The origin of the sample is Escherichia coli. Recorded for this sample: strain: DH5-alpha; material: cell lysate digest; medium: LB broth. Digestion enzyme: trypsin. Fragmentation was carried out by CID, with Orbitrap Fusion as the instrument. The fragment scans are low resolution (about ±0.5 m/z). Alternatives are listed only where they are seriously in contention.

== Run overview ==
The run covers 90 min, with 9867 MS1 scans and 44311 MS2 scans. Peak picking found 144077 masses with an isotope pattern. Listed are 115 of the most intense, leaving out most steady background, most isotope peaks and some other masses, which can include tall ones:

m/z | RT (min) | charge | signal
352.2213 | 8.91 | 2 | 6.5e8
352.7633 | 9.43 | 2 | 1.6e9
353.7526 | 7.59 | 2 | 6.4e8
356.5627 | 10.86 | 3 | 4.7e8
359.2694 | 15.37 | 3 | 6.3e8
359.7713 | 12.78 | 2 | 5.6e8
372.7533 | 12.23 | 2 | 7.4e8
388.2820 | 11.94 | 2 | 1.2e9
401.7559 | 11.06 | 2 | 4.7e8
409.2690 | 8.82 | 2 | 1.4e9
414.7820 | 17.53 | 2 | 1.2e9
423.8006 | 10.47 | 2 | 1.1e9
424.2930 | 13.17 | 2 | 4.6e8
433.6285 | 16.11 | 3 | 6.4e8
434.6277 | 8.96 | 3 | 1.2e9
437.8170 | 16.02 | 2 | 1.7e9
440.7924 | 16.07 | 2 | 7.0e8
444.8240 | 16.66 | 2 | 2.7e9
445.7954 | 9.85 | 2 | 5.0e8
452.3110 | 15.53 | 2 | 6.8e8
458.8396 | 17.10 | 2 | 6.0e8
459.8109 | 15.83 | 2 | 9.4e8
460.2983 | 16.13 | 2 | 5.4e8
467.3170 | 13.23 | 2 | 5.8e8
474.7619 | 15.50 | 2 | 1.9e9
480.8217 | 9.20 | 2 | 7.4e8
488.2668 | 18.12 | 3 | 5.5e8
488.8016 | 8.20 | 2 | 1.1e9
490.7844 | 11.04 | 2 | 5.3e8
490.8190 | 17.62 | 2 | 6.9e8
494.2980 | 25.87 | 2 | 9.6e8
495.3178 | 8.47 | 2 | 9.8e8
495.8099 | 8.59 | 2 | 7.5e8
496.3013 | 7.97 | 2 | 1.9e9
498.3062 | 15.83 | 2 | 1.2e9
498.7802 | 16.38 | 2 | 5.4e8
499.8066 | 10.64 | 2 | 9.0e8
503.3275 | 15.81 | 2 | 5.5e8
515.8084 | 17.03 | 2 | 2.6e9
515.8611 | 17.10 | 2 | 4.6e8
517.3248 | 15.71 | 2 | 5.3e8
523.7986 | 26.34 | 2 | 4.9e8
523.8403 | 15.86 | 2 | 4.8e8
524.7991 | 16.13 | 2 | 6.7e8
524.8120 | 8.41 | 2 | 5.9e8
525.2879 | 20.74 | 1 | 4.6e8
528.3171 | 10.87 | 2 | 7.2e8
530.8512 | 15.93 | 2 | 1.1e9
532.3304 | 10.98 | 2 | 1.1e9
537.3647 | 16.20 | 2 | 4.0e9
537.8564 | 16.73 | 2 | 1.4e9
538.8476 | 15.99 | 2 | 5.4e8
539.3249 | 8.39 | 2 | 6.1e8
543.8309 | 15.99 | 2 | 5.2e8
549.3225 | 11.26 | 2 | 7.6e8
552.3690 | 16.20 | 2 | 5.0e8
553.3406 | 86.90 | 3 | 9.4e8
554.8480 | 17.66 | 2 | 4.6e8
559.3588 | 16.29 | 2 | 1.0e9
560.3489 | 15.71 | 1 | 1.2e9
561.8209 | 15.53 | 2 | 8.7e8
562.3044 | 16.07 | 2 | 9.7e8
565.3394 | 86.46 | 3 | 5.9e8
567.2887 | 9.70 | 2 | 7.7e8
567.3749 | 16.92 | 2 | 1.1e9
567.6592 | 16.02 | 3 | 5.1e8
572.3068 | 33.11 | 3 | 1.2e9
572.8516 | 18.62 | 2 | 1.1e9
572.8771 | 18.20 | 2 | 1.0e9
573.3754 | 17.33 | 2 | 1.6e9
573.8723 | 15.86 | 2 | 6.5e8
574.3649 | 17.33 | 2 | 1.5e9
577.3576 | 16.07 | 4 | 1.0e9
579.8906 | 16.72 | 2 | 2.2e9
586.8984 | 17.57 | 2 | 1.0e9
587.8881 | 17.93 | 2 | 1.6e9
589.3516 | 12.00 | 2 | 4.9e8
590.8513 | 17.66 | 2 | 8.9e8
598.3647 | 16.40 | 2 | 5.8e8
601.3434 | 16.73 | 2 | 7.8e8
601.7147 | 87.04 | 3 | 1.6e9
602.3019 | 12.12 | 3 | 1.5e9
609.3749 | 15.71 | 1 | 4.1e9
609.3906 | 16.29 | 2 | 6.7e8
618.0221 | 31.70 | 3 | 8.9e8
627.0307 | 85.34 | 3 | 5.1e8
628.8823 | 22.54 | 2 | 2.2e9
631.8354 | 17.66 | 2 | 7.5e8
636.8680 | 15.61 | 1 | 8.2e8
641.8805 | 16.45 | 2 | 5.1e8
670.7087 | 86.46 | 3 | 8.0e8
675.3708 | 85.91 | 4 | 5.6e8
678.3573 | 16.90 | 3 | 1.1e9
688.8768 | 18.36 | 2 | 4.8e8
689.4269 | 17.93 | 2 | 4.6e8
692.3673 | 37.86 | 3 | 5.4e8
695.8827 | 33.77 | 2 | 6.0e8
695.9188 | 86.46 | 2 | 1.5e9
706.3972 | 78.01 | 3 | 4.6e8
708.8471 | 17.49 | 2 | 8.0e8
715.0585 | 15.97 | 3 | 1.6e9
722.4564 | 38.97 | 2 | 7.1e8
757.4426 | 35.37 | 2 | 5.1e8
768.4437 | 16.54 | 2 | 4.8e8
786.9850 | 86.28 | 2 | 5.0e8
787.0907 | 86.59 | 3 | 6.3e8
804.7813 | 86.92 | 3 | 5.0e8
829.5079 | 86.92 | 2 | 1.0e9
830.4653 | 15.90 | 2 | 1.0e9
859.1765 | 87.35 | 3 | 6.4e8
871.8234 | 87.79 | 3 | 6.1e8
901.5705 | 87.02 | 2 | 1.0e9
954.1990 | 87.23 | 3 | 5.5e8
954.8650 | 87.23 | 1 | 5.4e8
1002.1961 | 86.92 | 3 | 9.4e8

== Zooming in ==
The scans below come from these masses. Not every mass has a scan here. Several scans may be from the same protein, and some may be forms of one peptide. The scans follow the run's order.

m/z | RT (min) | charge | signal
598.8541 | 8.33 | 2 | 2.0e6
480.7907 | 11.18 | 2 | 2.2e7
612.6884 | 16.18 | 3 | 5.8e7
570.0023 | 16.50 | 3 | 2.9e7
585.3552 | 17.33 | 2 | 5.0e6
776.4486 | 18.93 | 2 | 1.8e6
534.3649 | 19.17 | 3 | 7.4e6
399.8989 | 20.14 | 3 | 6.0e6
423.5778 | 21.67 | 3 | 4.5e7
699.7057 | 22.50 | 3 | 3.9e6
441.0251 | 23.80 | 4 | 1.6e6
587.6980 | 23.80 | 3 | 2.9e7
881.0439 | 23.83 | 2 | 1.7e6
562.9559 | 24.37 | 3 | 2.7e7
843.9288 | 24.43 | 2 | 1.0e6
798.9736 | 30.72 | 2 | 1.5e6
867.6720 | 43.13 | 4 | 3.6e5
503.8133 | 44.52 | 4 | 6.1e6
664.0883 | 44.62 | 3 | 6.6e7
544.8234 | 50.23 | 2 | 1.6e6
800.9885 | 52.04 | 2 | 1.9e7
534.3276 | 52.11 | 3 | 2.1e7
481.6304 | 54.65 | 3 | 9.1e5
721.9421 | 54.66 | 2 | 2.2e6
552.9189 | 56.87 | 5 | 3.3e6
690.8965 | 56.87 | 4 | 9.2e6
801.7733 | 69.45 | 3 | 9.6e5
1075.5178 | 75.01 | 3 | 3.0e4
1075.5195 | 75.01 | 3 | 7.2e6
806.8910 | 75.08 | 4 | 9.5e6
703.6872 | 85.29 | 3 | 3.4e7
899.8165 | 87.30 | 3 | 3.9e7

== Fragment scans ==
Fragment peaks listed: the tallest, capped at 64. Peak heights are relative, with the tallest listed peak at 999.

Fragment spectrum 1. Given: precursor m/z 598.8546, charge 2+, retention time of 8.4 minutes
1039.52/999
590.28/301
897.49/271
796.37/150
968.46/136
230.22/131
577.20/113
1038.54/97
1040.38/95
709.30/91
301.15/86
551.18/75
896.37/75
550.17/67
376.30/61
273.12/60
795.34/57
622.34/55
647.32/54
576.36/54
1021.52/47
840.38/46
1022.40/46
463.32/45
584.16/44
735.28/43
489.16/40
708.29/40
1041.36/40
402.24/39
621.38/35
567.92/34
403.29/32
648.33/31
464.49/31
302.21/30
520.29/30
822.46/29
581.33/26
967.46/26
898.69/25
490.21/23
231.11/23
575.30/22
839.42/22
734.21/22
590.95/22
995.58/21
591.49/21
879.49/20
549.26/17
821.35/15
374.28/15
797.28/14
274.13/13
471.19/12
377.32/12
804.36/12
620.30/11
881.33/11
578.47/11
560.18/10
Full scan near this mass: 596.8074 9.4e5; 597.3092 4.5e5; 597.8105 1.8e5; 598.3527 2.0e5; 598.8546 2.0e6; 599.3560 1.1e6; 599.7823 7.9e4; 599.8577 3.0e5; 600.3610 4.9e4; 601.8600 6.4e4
Top hit: [TMT6plex]-ATSSASSK[TMT6plex] [almost certain]
Protein: Aerobic glycerol-3-phosphate dehydrogenase (glpD, P13035)
Fragment annotation: 273.12 is a1; 301.15 is b1; 376.30 is y1; 377.32 is y1 isotope; 402.24 is b2; 463.32 is y2; 489.16 is b3; 550.17 is y3; 576.36 is b4; 590.28 is precursor-H2O^2+; 621.38 is y4; 647.32 is b5; 708.29 is y5; 734.21 is b6; 795.34 is y6; 821.35 is b7; 879.49 is y7-NH3; 896.37 is y7

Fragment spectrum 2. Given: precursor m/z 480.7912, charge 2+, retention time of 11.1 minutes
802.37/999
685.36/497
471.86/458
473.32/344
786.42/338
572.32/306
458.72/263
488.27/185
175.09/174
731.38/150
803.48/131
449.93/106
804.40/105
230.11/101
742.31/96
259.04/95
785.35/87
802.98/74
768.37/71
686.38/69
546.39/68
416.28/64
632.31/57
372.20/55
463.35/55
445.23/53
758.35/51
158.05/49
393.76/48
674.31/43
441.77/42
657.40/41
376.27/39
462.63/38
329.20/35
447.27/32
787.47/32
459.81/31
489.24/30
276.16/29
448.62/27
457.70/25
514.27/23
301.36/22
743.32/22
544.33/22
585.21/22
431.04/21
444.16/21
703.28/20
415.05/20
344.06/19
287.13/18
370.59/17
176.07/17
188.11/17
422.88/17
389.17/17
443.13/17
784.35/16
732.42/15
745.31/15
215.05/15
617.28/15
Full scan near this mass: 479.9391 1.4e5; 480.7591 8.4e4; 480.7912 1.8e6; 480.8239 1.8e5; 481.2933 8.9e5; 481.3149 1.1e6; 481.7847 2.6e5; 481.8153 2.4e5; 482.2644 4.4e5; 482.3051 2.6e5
Top hit: [TMT6plex]-GGEVLTR [highly likely]
Protein: Aerobic glycerol-3-phosphate dehydrogenase (glpD, P13035)
Fragment annotation: 158.05 is y1-NH3; 175.09 is y1; 259.04 is y2-NH3 or a1; 276.16 is y2; 372.20 is y3-NH3; 389.17 is y3; 445.23 is a3; 471.86 is precursor-H2O^2+; 473.32 is b3; 488.27 is y4; 489.24 is y4 isotope; 544.33 is a4; 572.32 is b4; 674.31 is y6; 685.36 is b5; 686.38 is b5 isotope; 768.37 is b6-H2O; 786.42 is b6; 787.47 is b6 isotope

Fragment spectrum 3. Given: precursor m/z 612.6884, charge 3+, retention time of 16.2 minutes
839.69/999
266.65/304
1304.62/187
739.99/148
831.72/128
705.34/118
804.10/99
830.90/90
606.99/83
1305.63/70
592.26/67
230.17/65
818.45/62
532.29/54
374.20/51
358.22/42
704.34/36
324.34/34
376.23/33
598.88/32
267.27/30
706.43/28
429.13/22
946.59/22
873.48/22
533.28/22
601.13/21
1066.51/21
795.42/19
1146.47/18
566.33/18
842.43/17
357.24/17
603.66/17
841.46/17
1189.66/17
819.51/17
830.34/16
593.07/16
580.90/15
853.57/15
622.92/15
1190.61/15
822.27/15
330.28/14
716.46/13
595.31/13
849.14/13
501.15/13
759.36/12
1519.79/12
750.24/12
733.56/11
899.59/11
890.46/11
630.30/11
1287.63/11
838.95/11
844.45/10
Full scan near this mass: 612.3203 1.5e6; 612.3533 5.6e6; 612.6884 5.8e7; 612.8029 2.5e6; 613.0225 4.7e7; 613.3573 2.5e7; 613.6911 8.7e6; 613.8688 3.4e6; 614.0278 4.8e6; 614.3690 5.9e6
Top hit: [TMT6plex]-QAYILQNEDK[TMT6plex]R [almost certain]
Protein: Aerobic glycerol-3-phosphate dehydrogenase (glpD, P13035)
Fragment annotation: 266.65 is y2^2+; 324.34 is y3^2+; 358.22 is b1; 429.13 is b2; 532.29 is y2; 533.28 is y2 isotope; 592.26 is b3; 593.07 is b3 isotope; 606.99 is precursor-H2O^3+; 704.34 is y9^2+; 705.34 is b4; 706.43 is b4 isotope; 739.99 is y10^2+; 818.45 is b5; 819.51 is b5 isotope; 831.72 is b10^2+; 873.48 is y5-NH3; 890.46 is y5; 946.59 is b6; 1304.62 is b9; 1305.63 is b9 isotope

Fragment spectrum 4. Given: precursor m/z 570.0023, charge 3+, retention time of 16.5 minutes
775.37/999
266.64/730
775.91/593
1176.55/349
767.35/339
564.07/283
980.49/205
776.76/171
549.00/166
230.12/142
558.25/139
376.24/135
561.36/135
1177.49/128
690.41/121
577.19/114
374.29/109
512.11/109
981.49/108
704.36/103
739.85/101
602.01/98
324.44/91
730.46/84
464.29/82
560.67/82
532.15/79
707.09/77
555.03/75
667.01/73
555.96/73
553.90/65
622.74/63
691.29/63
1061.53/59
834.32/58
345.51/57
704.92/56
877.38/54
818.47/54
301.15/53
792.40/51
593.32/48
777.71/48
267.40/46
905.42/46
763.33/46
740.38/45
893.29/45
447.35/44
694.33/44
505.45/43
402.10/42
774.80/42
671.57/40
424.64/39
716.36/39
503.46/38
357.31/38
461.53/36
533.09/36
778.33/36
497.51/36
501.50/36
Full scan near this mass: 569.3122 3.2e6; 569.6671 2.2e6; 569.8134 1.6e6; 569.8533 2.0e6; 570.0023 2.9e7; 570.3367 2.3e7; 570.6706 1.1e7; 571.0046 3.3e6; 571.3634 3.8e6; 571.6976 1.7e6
Against scan 3, this peptide measures about 128.06 Da lighter. The peaks in common include that scan's y2^2+, y3^2+ and y9^2+. Moved by the same mass: scan 3's b2 to 301.15 (b1 here), b3 to 464.29 (b2 here), b4 to 577.19 (b3 here), b5 to 690.41 (b4 here), b6 to 818.47 (b5 here).
Top hit: [TMT6plex]-AYILQNEDK[TMT6plex]R [almost certain]
Protein: Aerobic glycerol-3-phosphate dehydrogenase (glpD, P13035)
Fragment annotation: 266.64 is y2^2+; 301.15 is b1; 324.44 is y3^2+; 464.29 is b2; 564.07 is precursor-H2O^3+; 577.19 is b3; 622.74 is y8^2+; 690.41 is b4; 691.29 is b4 isotope; 704.36 is y9^2+; 767.35 is b9^2+; 818.47 is b5; 1061.53 is b7; 1176.55 is b8; 1177.49 is b8 isotope

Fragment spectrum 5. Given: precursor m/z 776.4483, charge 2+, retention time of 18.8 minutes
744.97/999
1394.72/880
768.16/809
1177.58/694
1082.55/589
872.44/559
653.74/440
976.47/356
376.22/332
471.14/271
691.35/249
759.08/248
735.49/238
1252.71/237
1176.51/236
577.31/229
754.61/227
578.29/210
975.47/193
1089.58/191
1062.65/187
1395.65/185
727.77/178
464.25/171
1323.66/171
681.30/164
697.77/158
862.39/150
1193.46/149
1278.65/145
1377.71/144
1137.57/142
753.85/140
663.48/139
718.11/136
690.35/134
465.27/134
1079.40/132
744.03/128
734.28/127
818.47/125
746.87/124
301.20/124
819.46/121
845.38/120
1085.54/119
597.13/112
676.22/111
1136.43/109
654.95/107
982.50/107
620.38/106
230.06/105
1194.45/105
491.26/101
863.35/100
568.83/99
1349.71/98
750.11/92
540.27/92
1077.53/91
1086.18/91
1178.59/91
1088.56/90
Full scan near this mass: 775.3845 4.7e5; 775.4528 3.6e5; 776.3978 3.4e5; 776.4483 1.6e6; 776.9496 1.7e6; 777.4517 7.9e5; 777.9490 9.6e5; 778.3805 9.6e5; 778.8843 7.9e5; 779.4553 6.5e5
Against scan 4, this peptide measures about 156.10 Da lighter. The peaks in common include scan 4's b1, b2, b3, b4, b5 and b8.
Top hit: [TMT6plex]-AYILQNEDK[TMT6plex] [almost certain]
Protein: Aerobic glycerol-3-phosphate dehydrogenase (glpD, P13035)
Fragment annotation: 301.20 is b1; 376.22 is y1; 464.25 is b2; 491.26 is y2; 577.31 is b3; 620.38 is y3; 690.35 is b4; 734.28 is y4; 818.47 is b5; 845.38 is y5-NH3; 862.39 is y5; 863.35 is y5 isotope; 975.47 is y6; 1088.56 is y7; 1176.51 is b8

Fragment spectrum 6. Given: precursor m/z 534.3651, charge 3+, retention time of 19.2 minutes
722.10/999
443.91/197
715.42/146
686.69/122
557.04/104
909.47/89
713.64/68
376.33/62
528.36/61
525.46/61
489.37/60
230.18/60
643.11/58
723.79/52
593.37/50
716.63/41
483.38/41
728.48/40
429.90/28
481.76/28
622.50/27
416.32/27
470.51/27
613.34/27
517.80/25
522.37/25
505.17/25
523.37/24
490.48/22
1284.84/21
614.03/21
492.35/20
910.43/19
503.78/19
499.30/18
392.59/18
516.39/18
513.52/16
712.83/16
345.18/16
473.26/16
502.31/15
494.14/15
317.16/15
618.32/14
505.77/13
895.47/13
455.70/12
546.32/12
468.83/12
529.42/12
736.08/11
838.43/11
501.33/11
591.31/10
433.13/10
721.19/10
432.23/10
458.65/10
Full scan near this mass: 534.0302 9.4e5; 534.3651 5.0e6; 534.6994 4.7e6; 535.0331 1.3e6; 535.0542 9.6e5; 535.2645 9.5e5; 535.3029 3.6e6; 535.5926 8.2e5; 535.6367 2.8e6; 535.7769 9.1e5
Top hit: [TMT6plex]-SVLK[TMT6plex]PEIK[TMT6plex] [almost certain]
Protein: Aerobic glycerol-3-phosphate dehydrogenase (glpD, P13035)
Fragment annotation: 376.33 is y1; 416.32 is b2; 443.91 is b4^2+; 483.38 is b5-H2O^2+; 489.37 is y2; 490.48 is y2 isotope; 492.35 is b5^2+; 557.04 is b6^2+; 593.37 is y6^2+; 613.34 is b7^2+; 643.11 is y7^2+; 715.42 is y4; 1284.84 is y7

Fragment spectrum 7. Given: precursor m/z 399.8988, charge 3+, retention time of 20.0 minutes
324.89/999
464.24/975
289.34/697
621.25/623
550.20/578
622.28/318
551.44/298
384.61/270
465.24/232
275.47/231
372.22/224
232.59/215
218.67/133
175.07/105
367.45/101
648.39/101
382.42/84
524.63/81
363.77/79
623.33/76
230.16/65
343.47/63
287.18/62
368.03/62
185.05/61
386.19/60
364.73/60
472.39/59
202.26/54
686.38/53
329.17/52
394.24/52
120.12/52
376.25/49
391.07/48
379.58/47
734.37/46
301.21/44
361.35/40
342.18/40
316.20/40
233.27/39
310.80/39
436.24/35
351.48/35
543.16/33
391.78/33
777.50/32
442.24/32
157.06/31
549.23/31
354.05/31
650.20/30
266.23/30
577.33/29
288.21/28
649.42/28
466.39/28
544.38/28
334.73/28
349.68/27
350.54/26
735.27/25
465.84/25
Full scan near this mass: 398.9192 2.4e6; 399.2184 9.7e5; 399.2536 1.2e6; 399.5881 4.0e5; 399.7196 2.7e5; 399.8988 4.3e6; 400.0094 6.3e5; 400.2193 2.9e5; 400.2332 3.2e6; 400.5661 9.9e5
Top hit: [TMT6plex]-PHIAFPMR [almost certain]
Protein: Aerobic glycerol-3-phosphate dehydrogenase (glpD, P13035)
Fragment annotation: 120.12 is F immonium; 157.06 is y1-H2O; 175.07 is y1; 232.59 is b2^2+; 275.47 is y4^2+; 289.34 is b3^2+; 324.89 is b4^2+; 367.45 is y6^2+; 386.19 is y3-NH3; 464.24 is b2; 465.24 is b2 isotope; 550.20 is y4; 577.33 is b3; 621.25 is y5; 622.28 is y5 isotope; 648.39 is b4; 649.42 is b4 isotope; 734.37 is y6; 735.27 is y6 isotope

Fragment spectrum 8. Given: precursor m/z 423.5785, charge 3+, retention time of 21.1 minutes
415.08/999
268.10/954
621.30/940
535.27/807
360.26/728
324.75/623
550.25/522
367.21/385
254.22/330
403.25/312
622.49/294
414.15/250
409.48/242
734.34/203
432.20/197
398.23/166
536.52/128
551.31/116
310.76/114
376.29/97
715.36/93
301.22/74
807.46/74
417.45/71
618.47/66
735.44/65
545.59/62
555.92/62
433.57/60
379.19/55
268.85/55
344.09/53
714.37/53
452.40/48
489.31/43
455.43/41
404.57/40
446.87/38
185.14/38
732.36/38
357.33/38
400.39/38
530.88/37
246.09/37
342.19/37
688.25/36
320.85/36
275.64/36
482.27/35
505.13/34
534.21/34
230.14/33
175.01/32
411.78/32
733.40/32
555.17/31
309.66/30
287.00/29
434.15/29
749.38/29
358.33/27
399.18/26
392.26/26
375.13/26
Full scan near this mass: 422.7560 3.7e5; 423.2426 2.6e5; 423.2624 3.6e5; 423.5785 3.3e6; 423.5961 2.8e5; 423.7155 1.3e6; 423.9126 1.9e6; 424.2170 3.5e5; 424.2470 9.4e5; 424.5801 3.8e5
Against scan 7, the neutral mass is about 71.04 Da heavier. Recurring here: that scan's y1, y4, y4^2+, y5 and y6. Moved by the same mass, divided by the ion's charge: that scan's b2 to 535.27 (b3 here), b2^2+ to 268.10 (b3^2+ here), b3^2+ to 324.75 (b4^2+ here), b4^2+ to 360.26 (b5^2+ here).
Top hit: [TMT6plex]-APHIAFPMR [almost certain]
Protein: Aerobic glycerol-3-phosphate dehydrogenase (glpD, P13035)
Fragment annotation: 175.01 is y1; 268.10 is b3^2+; 275.64 is y4^2+; 301.22 is b1; 324.75 is b4^2+; 360.26 is b5^2+; 398.23 is b2; 399.18 is b2 isotope; 403.25 is y3; 482.27 is b7^2+; 535.27 is b3; 550.25 is y4; 551.31 is y4 isotope; 621.30 is y5; 622.49 is y5 isotope; 734.34 is y6; 735.44 is y6 isotope

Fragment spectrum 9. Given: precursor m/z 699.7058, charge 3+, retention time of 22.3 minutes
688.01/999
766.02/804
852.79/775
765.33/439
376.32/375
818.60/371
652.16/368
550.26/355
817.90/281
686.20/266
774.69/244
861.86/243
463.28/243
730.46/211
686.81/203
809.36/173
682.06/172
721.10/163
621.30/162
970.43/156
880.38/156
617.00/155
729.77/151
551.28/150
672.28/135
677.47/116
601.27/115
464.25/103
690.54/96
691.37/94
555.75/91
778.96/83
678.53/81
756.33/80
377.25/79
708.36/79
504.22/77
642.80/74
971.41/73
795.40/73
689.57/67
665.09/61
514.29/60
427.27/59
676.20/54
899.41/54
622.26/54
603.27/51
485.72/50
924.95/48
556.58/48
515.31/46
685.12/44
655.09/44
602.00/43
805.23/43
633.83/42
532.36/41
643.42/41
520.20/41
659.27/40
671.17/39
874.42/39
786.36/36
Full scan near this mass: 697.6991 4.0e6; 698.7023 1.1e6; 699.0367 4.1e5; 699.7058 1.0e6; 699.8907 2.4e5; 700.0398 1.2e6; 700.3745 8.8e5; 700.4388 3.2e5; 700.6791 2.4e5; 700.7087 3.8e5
Against scan 1, the neutral mass is about 900.40 Da heavier. Shared peaks include that scan's y1, y2, y3, y4, y5 and y6.
Top hit: [TMT6plex]-LEAQDLAC[Carbamidomethyl]ATSSASSK[TMT6plex] [highly likely]
Protein: Aerobic glycerol-3-phosphate dehydrogenase (glpD, P13035)
Fragment annotation: 376.32 is y1; 377.25 is y1 isotope; 463.28 is y2; 464.25 is y2 isotope; 532.36 is y3-H2O; 550.26 is y3; 551.28 is y3 isotope; 601.27 is b9^2+; 603.27 is y4-H2O; 621.30 is y4; 622.26 is y4 isotope; 652.16 is b10^2+; 708.36 is y5; 729.77 is b12-H2O^2+; 765.33 is b13-H2O^2+; 786.36 is b5; 795.40 is y6; 817.90 is b14^2+; 861.86 is b15^2+; 899.41 is b6; 970.43 is b7; 971.41 is b7 isotope

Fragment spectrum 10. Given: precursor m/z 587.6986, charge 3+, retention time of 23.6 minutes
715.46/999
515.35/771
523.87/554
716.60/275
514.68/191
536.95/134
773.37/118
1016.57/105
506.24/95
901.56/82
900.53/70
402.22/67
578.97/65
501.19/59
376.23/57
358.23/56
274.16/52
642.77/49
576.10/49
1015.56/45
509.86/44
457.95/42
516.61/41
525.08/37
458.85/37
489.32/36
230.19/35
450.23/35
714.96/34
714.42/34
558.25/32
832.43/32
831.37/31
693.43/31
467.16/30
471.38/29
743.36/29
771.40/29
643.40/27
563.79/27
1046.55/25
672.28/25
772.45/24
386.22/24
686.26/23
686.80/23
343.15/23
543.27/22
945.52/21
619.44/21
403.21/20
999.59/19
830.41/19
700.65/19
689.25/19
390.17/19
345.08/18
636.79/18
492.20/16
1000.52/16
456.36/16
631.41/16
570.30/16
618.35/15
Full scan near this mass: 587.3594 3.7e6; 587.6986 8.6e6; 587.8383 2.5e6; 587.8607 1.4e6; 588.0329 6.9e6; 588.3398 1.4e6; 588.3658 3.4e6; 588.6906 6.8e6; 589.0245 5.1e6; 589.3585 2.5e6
Against scan 6, this peptide measures about 160.00 Da heavier. The peaks in common include scan 6's y1, y2 and y4. Shifted by that mass, divided by the ion's charge: that scan's b2 to 576.10 (b6 here), b4^2+ to 523.87 (b8^2+ here), b7^2+ to 693.43 (b11^2+ here).
Top hit: FGANSVLK[TMT6plex]PEIK[TMT6plex] [almost certain]
Protein: Aerobic glycerol-3-phosphate dehydrogenase (glpD, P13035)
Fragment annotation: 376.23 is y1; 489.32 is y2; 514.68 is b8-H2O^2+; 523.87 is b8^2+; 536.95 is y5^2+; 558.25 is b6-H2O; 576.10 is b6; 693.43 is b11^2+; 715.46 is y4; 716.60 is y4 isotope; 1046.55 is b8

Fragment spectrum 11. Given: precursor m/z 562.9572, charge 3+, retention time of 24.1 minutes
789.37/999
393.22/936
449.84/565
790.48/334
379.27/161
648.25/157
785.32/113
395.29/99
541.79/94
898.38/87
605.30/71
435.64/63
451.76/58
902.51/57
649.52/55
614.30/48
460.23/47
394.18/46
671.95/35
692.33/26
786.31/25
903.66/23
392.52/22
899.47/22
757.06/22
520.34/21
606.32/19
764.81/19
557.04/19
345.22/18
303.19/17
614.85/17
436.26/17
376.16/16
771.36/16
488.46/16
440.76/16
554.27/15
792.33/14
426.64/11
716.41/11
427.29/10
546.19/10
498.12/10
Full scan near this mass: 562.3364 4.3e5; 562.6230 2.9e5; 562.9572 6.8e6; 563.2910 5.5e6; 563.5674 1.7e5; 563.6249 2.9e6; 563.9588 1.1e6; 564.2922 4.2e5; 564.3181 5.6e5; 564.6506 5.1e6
Top hit: [TMT6plex]-DDGMHLPSPYGIR [almost certain]
Protein: Aerobic glycerol-3-phosphate dehydrogenase (glpD, P13035)
Fragment annotation: 393.22 is b5^2+; 395.29 is y7^2+; 449.84 is b6^2+; 451.76 is y8^2+; 460.23 is b2; 520.34 is y9^2+; 541.79 is b8^2+; 605.30 is y5; 606.32 is y5 isotope; 614.30 is y11^2+; 648.25 is b4; 692.33 is y6; 757.06 is b12^2+; 785.32 is b5; 786.31 is b5 isotope; 789.37 is y7; 790.48 is y7 isotope; 898.38 is b6; 899.47 is b6 isotope; 902.51 is y8; 903.66 is y8 isotope

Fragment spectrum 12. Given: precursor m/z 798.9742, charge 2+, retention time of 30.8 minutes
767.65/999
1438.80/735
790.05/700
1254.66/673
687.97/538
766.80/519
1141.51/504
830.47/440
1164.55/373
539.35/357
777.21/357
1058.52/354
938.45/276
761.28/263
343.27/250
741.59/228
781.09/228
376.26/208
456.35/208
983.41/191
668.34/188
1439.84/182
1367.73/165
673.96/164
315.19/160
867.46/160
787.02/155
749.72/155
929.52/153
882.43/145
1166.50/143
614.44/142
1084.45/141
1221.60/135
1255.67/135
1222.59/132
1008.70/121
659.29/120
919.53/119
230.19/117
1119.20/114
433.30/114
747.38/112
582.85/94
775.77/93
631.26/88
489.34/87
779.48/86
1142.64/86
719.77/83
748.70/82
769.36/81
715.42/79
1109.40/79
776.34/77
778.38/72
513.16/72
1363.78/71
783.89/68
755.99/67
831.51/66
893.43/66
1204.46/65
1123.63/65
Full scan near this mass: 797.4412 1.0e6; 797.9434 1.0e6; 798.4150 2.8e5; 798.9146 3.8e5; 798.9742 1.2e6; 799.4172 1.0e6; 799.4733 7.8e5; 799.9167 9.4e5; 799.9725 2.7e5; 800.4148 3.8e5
Top hit: [TMT6plex]-IIGTTDVEYK[TMT6plex] [almost certain]
Protein: Aerobic glycerol-3-phosphate dehydrogenase (glpD, P13035)
Fragment annotation: 315.19 is a1; 343.27 is b1; 376.26 is y1; 456.35 is b2; 513.16 is b3; 539.35 is y2; 614.44 is b4; 668.34 is y3; 715.42 is b5; 790.05 is precursor-H2O^2+; 830.47 is b6; 831.51 is b6 isotope; 882.43 is y5; 929.52 is b7; 983.41 is y6; 1058.52 is b8; 1084.45 is y7; 1123.63 is y8-H2O; 1141.51 is y8; 1142.64 is y8 isotope; 1221.60 is b9; 1254.66 is y9; 1255.67 is y9 isotope

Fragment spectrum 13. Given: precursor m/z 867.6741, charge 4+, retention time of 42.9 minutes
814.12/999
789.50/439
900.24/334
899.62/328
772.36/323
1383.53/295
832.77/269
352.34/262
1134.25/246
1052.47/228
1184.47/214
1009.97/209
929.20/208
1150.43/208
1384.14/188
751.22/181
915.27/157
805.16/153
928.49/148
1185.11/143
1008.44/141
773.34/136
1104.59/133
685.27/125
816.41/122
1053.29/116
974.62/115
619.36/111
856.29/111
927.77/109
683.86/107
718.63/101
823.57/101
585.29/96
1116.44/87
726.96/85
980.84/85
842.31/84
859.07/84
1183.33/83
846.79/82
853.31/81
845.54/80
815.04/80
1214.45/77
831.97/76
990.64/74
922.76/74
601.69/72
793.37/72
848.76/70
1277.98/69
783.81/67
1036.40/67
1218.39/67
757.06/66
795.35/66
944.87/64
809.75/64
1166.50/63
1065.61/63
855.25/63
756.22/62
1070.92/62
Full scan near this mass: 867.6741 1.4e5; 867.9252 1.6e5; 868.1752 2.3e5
Top hit: [TMT6plex]-SRDDIVWTYSGVRPLC[Carbamidomethyl]DDESDSPQAITR [highly likely]
Protein: Aerobic glycerol-3-phosphate dehydrogenase (glpD, P13035)
Fragment annotation: 352.34 is b4^2+; 601.69 is b8^2+; 685.27 is y6 or b4-H2O; 726.96 is b10^2+; 756.22 is y20^3+; 772.36 is y7; 773.34 is y7 isotope; 789.50 is b18^3+ or y21^3+; 805.16 is b12^2+; 816.41 is b5; 899.62 is b21^3+; 915.27 is b6; 928.49 is b22^3+; 974.62 is y9; 1008.44 is y18^2+; 1052.47 is y19^2+; 1116.44 is b17-H2O^2+; 1183.33 is b18^2+; 1184.47 is b8-H2O or y21^2+; 1218.39 is y11

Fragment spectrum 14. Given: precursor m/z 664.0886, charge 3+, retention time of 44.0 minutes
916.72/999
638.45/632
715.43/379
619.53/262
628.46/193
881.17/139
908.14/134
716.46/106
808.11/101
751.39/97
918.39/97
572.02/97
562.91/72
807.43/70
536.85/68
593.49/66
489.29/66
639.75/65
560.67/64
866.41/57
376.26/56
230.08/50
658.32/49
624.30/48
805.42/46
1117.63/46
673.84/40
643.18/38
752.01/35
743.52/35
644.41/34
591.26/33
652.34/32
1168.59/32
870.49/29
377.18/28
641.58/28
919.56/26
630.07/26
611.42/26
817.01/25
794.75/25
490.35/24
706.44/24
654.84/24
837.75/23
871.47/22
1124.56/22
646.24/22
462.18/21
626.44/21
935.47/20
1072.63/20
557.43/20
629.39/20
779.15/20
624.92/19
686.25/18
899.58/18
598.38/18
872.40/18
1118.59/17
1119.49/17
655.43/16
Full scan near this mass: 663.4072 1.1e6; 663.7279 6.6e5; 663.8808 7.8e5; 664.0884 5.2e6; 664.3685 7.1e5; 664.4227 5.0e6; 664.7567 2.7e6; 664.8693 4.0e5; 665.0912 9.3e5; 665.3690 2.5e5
Relative to scan 10, this peptide measures about 229.17 Da heavier. Recurring here: scan 10's y1, y2, y4 and y5^2+. Moved by the same mass, divided by the ion's charge: that scan's b6 to 805.42, b8^2+ to 638.45, b11^2+ to 808.11.
Top hit: [TMT6plex]-FGANSVLK[TMT6plex]PEIK[TMT6plex] [almost certain]
Protein: Aerobic glycerol-3-phosphate dehydrogenase (glpD, P13035)
Fragment annotation: 376.26 is y1; 489.29 is y2; 490.35 is y2 isotope; 536.85 is y5^2+; 593.49 is y6^2+; 638.45 is b8^2+; 706.44 is b5; 715.43 is y4; 716.46 is y4 isotope; 743.52 is y9^2+; 751.39 is b10^2+; 805.42 is b6; 808.11 is b11^2+; 918.39 is b7; 919.56 is b7 isotope

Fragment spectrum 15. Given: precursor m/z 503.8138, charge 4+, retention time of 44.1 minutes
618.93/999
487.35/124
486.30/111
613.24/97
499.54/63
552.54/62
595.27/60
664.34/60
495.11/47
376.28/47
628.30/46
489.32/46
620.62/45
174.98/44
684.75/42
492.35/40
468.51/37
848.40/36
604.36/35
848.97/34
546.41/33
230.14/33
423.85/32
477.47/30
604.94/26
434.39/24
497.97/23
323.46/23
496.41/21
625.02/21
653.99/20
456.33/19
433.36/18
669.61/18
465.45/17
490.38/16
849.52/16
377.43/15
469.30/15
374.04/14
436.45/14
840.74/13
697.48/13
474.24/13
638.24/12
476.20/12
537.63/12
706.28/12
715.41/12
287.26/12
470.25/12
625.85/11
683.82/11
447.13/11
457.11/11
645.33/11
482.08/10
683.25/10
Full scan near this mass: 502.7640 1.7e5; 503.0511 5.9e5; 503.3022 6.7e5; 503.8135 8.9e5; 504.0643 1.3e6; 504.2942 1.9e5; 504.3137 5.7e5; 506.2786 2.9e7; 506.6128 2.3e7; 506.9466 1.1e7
Against scan 14, the neutral mass is about 21.98 Da heavier. The peaks in common include scan 14's y1 and y2. Moved by the same mass, divided by the ion's charge: that scan's y6^2+ to 604.36.
Top hit: [TMT6plex]-FGANSVLK[TMT6plex]PEIK[TMT6plex] plus a sodium ion in place of a proton (+21.982 Da), site not determined [more likely than not]
Protein: Aerobic glycerol-3-phosphate dehydrogenase (glpD, P13035), if the peptide is right
Fragment annotation: 376.28 is y1; 377.43 is y1 isotope; 434.39 is b2; 487.35 is b3-H2O; 489.32 is y2; 490.38 is y2 isotope; 604.36 is y6^2+; 618.93 is b4; 653.99 is y7^2+

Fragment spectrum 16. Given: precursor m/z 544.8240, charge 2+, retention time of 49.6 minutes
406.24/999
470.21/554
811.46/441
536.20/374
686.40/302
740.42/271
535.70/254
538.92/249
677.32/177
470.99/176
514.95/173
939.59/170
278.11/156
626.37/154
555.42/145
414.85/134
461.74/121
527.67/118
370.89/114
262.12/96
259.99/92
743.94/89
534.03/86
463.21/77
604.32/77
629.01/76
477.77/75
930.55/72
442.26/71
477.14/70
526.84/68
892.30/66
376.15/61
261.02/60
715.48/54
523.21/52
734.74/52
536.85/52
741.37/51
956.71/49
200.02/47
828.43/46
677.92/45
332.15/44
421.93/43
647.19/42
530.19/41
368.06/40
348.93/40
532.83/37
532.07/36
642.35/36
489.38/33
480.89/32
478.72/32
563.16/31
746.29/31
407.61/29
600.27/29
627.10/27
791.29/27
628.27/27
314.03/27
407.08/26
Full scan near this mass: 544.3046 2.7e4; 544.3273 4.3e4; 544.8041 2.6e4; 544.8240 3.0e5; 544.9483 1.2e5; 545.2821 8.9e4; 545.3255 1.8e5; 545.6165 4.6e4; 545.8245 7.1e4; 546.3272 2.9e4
Top hit: [TMT6plex]-LVLANAQM [almost certain]
Protein: Aerobic glycerol-3-phosphate dehydrogenase (glpD, P13035)
Fragment annotation: 259.99 is y2-H2O; 278.11 is y2; 332.15 is y3-NH3; 442.26 is b2; 463.21 is y4; 536.20 is precursor-H2O^2+; 555.42 is b3; 626.37 is b4; 647.19 is y6; 740.42 is b5; 741.37 is b5 isotope; 746.29 is y7; 811.46 is b6; 939.59 is b7

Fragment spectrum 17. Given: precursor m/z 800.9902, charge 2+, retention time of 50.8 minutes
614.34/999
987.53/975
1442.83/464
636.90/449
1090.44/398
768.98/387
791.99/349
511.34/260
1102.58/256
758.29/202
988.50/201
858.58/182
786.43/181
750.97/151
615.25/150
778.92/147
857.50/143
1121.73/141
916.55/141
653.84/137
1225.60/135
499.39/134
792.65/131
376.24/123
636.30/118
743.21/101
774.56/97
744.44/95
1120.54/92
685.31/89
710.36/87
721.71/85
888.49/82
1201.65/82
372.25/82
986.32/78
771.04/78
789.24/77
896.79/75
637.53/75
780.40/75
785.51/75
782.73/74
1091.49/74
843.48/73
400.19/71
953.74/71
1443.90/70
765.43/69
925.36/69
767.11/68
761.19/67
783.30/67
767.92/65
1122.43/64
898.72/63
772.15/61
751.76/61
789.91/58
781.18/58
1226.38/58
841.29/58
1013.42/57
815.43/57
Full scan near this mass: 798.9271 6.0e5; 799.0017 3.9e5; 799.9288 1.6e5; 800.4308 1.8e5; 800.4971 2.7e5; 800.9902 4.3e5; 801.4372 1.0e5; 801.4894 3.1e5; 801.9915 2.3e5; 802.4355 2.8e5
Top hit: [TMT6plex]-GLVN[Deamidated]ATGPWVK[TMT6plex] [highly likely]
Protein: Aerobic glycerol-3-phosphate dehydrogenase (glpD, P13035)
Fragment annotation: 372.25 is a2; 376.24 is y1; 400.19 is b2; 499.39 is b3; 614.34 is b4; 615.25 is b4 isotope; 685.31 is b5; 786.43 is b6; 791.99 is precursor-H2O^2+; 843.48 is b7; 916.55 is y6; 987.53 is y7; 988.50 is y7 isotope; 1102.58 is y8; 1201.65 is y9; 1225.60 is b10

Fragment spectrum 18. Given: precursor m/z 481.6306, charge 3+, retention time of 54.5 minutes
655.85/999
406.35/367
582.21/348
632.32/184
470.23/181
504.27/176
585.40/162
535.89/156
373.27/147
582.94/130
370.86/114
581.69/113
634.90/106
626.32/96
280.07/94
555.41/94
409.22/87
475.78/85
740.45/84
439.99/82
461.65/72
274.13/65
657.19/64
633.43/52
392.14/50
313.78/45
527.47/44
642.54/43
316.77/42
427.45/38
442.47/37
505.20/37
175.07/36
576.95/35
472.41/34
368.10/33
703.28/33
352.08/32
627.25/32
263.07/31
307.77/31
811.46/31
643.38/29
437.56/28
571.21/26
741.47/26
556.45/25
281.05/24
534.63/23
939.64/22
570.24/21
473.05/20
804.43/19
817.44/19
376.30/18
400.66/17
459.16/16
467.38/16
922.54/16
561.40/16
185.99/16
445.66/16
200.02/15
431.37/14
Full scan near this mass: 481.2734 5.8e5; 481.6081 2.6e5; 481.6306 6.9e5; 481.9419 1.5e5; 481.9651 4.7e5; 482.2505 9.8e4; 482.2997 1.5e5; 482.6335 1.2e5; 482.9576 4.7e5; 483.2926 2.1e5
Against scan 16, the neutral mass is about 354.24 Da heavier. The peaks in common include scan 16's b3, b4, b5, b6 and b7. Shifted by that mass: scan 16's y2 to 632.32 (y5 here), y4 to 817.44 (y7 here).
Top hit: [TMT6plex]-LVLANAQMVVR [almost certain]
Protein: Aerobic glycerol-3-phosphate dehydrogenase (glpD, P13035)
Fragment annotation: 175.07 is y1; 274.13 is y2; 316.77 is y5^2+; 352.08 is y6^2+; 370.86 is b5^2+; 373.27 is y3; 406.35 is b6^2+; 409.22 is y7^2+; 470.23 is b7^2+; 475.78 is precursor-H2O^3+; 504.27 is y4; 505.20 is y4 isotope; 535.89 is b8^2+; 555.41 is b3; 556.45 is b3 isotope; 585.40 is b9^2+; 626.32 is b4; 627.25 is b4 isotope; 632.32 is y5; 633.43 is y5 isotope; 634.90 is b10^2+; 703.28 is y6; 740.45 is b5; 741.47 is b5 isotope; 811.46 is b6; 817.44 is y7; 939.64 is b7

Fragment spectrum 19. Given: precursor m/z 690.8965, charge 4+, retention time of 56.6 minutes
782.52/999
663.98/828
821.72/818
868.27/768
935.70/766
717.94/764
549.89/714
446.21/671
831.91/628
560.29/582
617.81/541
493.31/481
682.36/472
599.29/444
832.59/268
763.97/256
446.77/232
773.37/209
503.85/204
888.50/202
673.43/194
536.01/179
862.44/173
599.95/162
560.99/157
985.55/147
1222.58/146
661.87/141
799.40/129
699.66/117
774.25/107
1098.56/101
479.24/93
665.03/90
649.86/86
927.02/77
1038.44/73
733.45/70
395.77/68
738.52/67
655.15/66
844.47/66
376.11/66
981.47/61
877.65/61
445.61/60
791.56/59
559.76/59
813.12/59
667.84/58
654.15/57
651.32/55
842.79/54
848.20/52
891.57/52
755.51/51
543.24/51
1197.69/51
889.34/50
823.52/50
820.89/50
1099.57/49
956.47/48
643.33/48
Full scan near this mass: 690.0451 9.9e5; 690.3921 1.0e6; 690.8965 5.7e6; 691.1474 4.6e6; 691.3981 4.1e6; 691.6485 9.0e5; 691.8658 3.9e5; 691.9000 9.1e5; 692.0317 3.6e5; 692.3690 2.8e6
Top hit: [TMT6plex]-RENGLWIVEAEDIDTGK[TMT6plex]K[TMT6plex] [almost certain]
Protein: Aerobic glycerol-3-phosphate dehydrogenase (glpD, P13035)
Fragment annotation: 376.11 is y1; 395.77 is y3^2+; 446.21 is y4^2+; 479.24 is y9^3+; 493.31 is b6^2+; 503.85 is y5^2+; 549.89 is b7^2+; 560.29 is y6^2+; 599.29 is b8^2+; 617.81 is y7^2+; 663.98 is b9^2+; 682.36 is y8^2+; 699.66 is b10^2+; 717.94 is y9^2+; 733.45 is y2; 763.97 is b11^2+; 782.52 is y10^2+; 799.40 is b5; 821.72 is b12^2+; 831.91 is y11^2+; 888.50 is y12^2+; 891.57 is y4; 935.70 is b14^2+; 981.47 is y13^2+; 985.55 is b6; 1038.44 is y14^2+; 1098.56 is b7; 1099.57 is b7 isotope; 1197.69 is b8

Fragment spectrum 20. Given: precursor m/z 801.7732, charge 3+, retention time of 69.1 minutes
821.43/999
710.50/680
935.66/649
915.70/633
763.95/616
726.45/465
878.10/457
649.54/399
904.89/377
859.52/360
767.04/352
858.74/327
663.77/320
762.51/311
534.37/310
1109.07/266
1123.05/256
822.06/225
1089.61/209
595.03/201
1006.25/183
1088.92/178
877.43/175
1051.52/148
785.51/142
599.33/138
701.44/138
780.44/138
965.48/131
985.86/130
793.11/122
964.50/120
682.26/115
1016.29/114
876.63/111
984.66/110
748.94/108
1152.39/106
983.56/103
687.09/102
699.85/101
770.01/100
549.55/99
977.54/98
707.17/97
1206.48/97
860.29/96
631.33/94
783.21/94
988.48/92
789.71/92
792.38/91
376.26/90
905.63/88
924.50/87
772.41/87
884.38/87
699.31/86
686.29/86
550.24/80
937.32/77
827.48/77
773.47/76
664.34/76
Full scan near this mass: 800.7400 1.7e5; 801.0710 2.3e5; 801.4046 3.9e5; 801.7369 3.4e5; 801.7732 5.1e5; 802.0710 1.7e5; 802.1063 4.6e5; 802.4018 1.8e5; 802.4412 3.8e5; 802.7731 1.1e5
Relative to scan 19, the neutral mass is about 357.26 Da lighter. Shared peaks include that scan's b8^2+, b9^2+, b10^2+, b11^2+, b12^2+, b14^2+ and y1. Moved by the same mass, divided by the ion's charge: scan 19's y4 to 534.37 (y3 here), y14^2+ to 859.52 (y13^2+ here).
Top hit: [TMT6plex]-RENGLWIVEAEDIDTGK[TMT6plex] [almost certain]
Protein: Aerobic glycerol-3-phosphate dehydrogenase (glpD, P13035)
Fragment annotation: 376.26 is y1; 534.37 is y3; 599.33 is b8^2+; 631.33 is y4-H2O; 649.54 is y4; 663.77 is b9^2+; 686.29 is b4; 699.85 is b10^2+; 762.51 is y5; 763.95 is b11^2+; 821.43 is b12^2+; 859.52 is y13^2+; 877.43 is y6; 878.10 is b13^2+; 935.66 is b14^2+; 988.48 is y7-H2O; 1206.48 is y9

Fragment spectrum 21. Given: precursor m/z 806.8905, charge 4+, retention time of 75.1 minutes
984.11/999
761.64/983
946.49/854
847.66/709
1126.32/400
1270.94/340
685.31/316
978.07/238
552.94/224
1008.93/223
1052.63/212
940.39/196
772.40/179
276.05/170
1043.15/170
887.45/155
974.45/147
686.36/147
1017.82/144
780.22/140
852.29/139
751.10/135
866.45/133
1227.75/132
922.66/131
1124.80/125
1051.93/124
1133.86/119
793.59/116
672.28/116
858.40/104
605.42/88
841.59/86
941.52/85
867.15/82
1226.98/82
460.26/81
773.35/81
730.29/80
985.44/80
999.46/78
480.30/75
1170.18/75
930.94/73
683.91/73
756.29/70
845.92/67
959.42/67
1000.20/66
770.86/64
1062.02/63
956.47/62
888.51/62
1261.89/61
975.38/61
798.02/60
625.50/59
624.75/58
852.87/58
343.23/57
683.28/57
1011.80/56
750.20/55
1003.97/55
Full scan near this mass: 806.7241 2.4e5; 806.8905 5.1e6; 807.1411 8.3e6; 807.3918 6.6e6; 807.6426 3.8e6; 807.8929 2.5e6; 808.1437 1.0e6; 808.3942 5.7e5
Compared with scan 13, the neutral mass is about 243.13 Da lighter. The peaks in common include scan 13's y7, y9 and y18^2+. Shifted by that mass, divided by the ion's charge: that scan's b6 to 672.28 (b4 here), b10^2+ to 605.42 (b8^2+ here).
Top hit: [TMT6plex]-DDIVWTYSGVRPLC[Carbamidomethyl]DDESDSPQAITR [almost certain]
Protein: Aerobic glycerol-3-phosphate dehydrogenase (glpD, P13035)
Fragment annotation: 276.05 is y2; 343.23 is y6^2+; 460.26 is y4; 605.42 is b8^2+; 672.28 is b4; 685.31 is y6; 686.36 is y6 isotope; 761.64 is b11^2+; 772.40 is y7; 773.35 is y7 isotope; 852.29 is y15^2+; 858.40 is b5; 866.45 is b13^2+; 887.45 is y8; 888.51 is y8 isotope; 922.66 is y24^3+; 946.49 is b14^2+; 956.47 is y9-H2O; 959.42 is b6; 974.45 is y9; 975.38 is y9 isotope; 999.46 is y18-H2O^2+; 1003.97 is b15^2+; 1008.93 is y18^2+; 1043.15 is y19-H2O^2+; 1051.93 is y19^2+; 1126.32 is b17^2+; 1133.86 is y20^2+; 1226.98 is b19^2+; 1270.94 is b20^2+

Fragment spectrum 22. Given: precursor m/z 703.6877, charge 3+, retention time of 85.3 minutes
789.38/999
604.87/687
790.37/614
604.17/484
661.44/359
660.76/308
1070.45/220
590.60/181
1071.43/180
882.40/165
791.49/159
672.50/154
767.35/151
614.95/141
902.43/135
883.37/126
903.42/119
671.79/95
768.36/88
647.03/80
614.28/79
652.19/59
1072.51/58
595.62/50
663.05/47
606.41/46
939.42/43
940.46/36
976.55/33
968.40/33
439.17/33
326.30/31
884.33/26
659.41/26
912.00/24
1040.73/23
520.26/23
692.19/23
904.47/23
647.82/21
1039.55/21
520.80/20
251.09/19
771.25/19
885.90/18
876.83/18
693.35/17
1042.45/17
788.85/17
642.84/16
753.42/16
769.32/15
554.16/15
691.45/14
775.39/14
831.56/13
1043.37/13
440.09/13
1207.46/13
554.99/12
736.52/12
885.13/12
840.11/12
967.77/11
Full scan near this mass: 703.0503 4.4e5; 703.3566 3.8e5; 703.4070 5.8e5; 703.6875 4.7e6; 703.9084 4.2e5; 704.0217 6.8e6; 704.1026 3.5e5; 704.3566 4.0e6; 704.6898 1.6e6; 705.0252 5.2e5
Compared with scan 11, the neutral mass is about 422.19 Da heavier. Shared peaks include scan 11's y6, y7, y8, y9^2+ and y11^2+. Moved by the same mass, divided by the ion's charge: scan 11's b2 to 882.40 (b5 here), b4 to 1070.45 (b7 here), b5 to 1207.46 (b8 here), b5^2+ to 604.17 (b8^2+ here), b6^2+ to 660.76 (b9^2+ here).
Top hit: [TMT6plex]-QFFDDGMHLPSPYGIR [almost certain]
Protein: Aerobic glycerol-3-phosphate dehydrogenase (glpD, P13035)
Fragment annotation: 520.26 is y9^2+; 604.17 is b8^2+; 614.28 is y11^2+; 660.76 is b9^2+; 671.79 is y12^2+; 692.19 is y6; 767.35 is b4; 768.36 is b4 isotope; 789.38 is y7; 790.37 is y7 isotope; 882.40 is b5; 902.43 is y8; 939.42 is b6; 968.40 is b15^2+; 1039.55 is y9; 1070.45 is b7; 1071.43 is b7 isotope; 1207.46 is b8

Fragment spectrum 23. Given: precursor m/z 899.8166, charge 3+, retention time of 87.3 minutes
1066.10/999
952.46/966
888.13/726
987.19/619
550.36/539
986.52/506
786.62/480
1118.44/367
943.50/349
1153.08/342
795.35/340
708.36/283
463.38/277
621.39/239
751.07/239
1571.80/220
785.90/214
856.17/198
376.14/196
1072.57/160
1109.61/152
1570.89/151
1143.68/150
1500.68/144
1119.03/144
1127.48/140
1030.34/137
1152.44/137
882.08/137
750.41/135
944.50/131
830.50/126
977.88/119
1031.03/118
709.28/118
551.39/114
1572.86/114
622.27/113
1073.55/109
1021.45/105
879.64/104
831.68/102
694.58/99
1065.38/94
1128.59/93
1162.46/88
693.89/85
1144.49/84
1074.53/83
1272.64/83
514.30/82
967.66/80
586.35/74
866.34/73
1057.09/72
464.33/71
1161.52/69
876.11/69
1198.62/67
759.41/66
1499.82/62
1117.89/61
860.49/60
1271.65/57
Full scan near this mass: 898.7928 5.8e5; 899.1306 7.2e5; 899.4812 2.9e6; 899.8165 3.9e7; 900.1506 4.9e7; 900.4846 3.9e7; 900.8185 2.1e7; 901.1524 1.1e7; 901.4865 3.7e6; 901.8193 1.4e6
Against scan 9, the neutral mass is about 600.33 Da heavier. Recurring here: that scan's y1, y2, y3, y4, y5 and y6. Moved by the same mass, divided by the ion's charge: that scan's b6 to 1499.82 (b12 here), b7 to 1570.89 (b13 here), b10^2+ to 952.46 (b16^2+ here), b14^2+ to 1118.44 (b20^2+ here), b15^2+ to 1161.52 (b21^2+ here).
Top hit: [TMT6plex]-GLSVLMLEAQDLAC[Carbamidomethyl]ATSSASSK[TMT6plex] [almost certain]
Protein: Aerobic glycerol-3-phosphate dehydrogenase (glpD, P13035)
Fragment annotation: 376.14 is y1; 463.38 is y2; 464.33 is y2 isotope; 550.36 is y3; 551.39 is y3 isotope; 586.35 is b4; 621.39 is y4; 622.27 is y4 isotope; 693.89 is b11^2+; 708.36 is y5; 709.28 is y5 isotope; 750.41 is b12^2+; 785.90 is b13^2+; 795.35 is y6; 830.50 is b6; 866.34 is b14^2+; 943.50 is b7; 944.50 is b7 isotope; 952.46 is b16^2+; 967.66 is y8; 986.52 is b17-H2O^2+; 1072.57 is b8; 1073.55 is b8 isotope; 1118.44 is b20^2+; 1127.48 is y9; 1128.59 is y9 isotope; 1143.68 is b9; 1144.49 is b9 isotope; 1161.52 is b21^2+; 1198.62 is y10; 1271.65 is b10; 1499.82 is b12; 1570.89 is b13

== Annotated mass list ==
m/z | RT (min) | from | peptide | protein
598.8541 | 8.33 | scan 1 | [TMT6plex]-ATSSASSK[TMT6plex] | glpD
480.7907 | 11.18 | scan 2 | [TMT6plex]-GGEVLTR | glpD
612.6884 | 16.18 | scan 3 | [TMT6plex]-QAYILQNEDK[TMT6plex]R | glpD
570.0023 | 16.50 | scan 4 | [TMT6plex]-AYILQNEDK[TMT6plex]R | glpD
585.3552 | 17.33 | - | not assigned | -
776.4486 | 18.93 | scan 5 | [TMT6plex]-AYILQNEDK[TMT6plex] | glpD
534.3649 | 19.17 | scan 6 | [TMT6plex]-SVLK[TMT6plex]PEIK[TMT6plex] | glpD
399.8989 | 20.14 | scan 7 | [TMT6plex]-PHIAFPMR | glpD
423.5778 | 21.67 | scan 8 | [TMT6plex]-APHIAFPMR | glpD
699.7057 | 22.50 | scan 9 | [TMT6plex]-LEAQDLAC[Carbamidomethyl]ATSSASSK[TMT6plex] | glpD
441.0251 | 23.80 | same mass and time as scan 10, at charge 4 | FGANSVLK[TMT6plex]PEIK[TMT6plex] | glpD
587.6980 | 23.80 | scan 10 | FGANSVLK[TMT6plex]PEIK[TMT6plex] | glpD
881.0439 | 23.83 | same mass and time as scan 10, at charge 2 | FGANSVLK[TMT6plex]PEIK[TMT6plex] | glpD
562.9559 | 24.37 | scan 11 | [TMT6plex]-DDGMHLPSPYGIR | glpD
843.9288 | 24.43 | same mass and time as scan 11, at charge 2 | [TMT6plex]-DDGMHLPSPYGIR | glpD
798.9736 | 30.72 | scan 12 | [TMT6plex]-IIGTTDVEYK[TMT6plex] | glpD
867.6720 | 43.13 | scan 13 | [TMT6plex]-SRDDIVWTYSGVRPLC[Carbamidomethyl]DDESDSPQAITR | glpD
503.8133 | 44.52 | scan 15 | [TMT6plex]-FGANSVLK[TMT6plex]PEIK[TMT6plex] with a sodium ion in place of a proton (+21.982 Da) (unlocalised) (uncertain) | glpD, if the peptide is right
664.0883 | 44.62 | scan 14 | [TMT6plex]-FGANSVLK[TMT6plex]PEIK[TMT6plex] | glpD
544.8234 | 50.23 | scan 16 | [TMT6plex]-LVLANAQM | glpD
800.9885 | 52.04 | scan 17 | [TMT6plex]-GLVN[Deamidated]ATGPWVK[TMT6plex] | glpD
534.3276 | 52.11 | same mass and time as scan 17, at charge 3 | [TMT6plex]-GLVN[Deamidated]ATGPWVK[TMT6plex] | glpD
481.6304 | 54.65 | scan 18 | [TMT6plex]-LVLANAQMVVR | glpD
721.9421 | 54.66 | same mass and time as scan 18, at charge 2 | [TMT6plex]-LVLANAQMVVR | glpD
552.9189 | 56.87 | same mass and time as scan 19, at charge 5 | [TMT6plex]-RENGLWIVEAEDIDTGK[TMT6plex]K[TMT6plex] | glpD
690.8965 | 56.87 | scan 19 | [TMT6plex]-RENGLWIVEAEDIDTGK[TMT6plex]K[TMT6plex] | glpD
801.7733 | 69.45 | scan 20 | [TMT6plex]-RENGLWIVEAEDIDTGK[TMT6plex] | glpD
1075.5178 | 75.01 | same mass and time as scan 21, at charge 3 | [TMT6plex]-DDIVWTYSGVRPLC[Carbamidomethyl]DDESDSPQAITR | glpD
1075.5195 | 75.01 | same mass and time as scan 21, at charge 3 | [TMT6plex]-DDIVWTYSGVRPLC[Carbamidomethyl]DDESDSPQAITR | glpD
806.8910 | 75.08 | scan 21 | [TMT6plex]-DDIVWTYSGVRPLC[Carbamidomethyl]DDESDSPQAITR | glpD
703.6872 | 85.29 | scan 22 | [TMT6plex]-QFFDDGMHLPSPYGIR | glpD
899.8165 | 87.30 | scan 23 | [TMT6plex]-GLSVLMLEAQDLAC[Carbamidomethyl]ATSSASSK[TMT6plex] | glpD

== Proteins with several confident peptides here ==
- Scans 1, 2, 3, 4, 5, 6, 7, 8, 9, 10, 11, 12, 13, 14, 16, 17, 18, 19, 20, 21, 22 and 23: 21 peptides of Aerobic glycerol-3-phosphate dehydrogenase (glpD, P13035). These scans cover residues 26-47, 78-86, 125-136, 151-161, 163-169, 177-194, 201-227, 244-254, 267-276 and 305-332 of its 501 residues. Scan 15 may belong here too.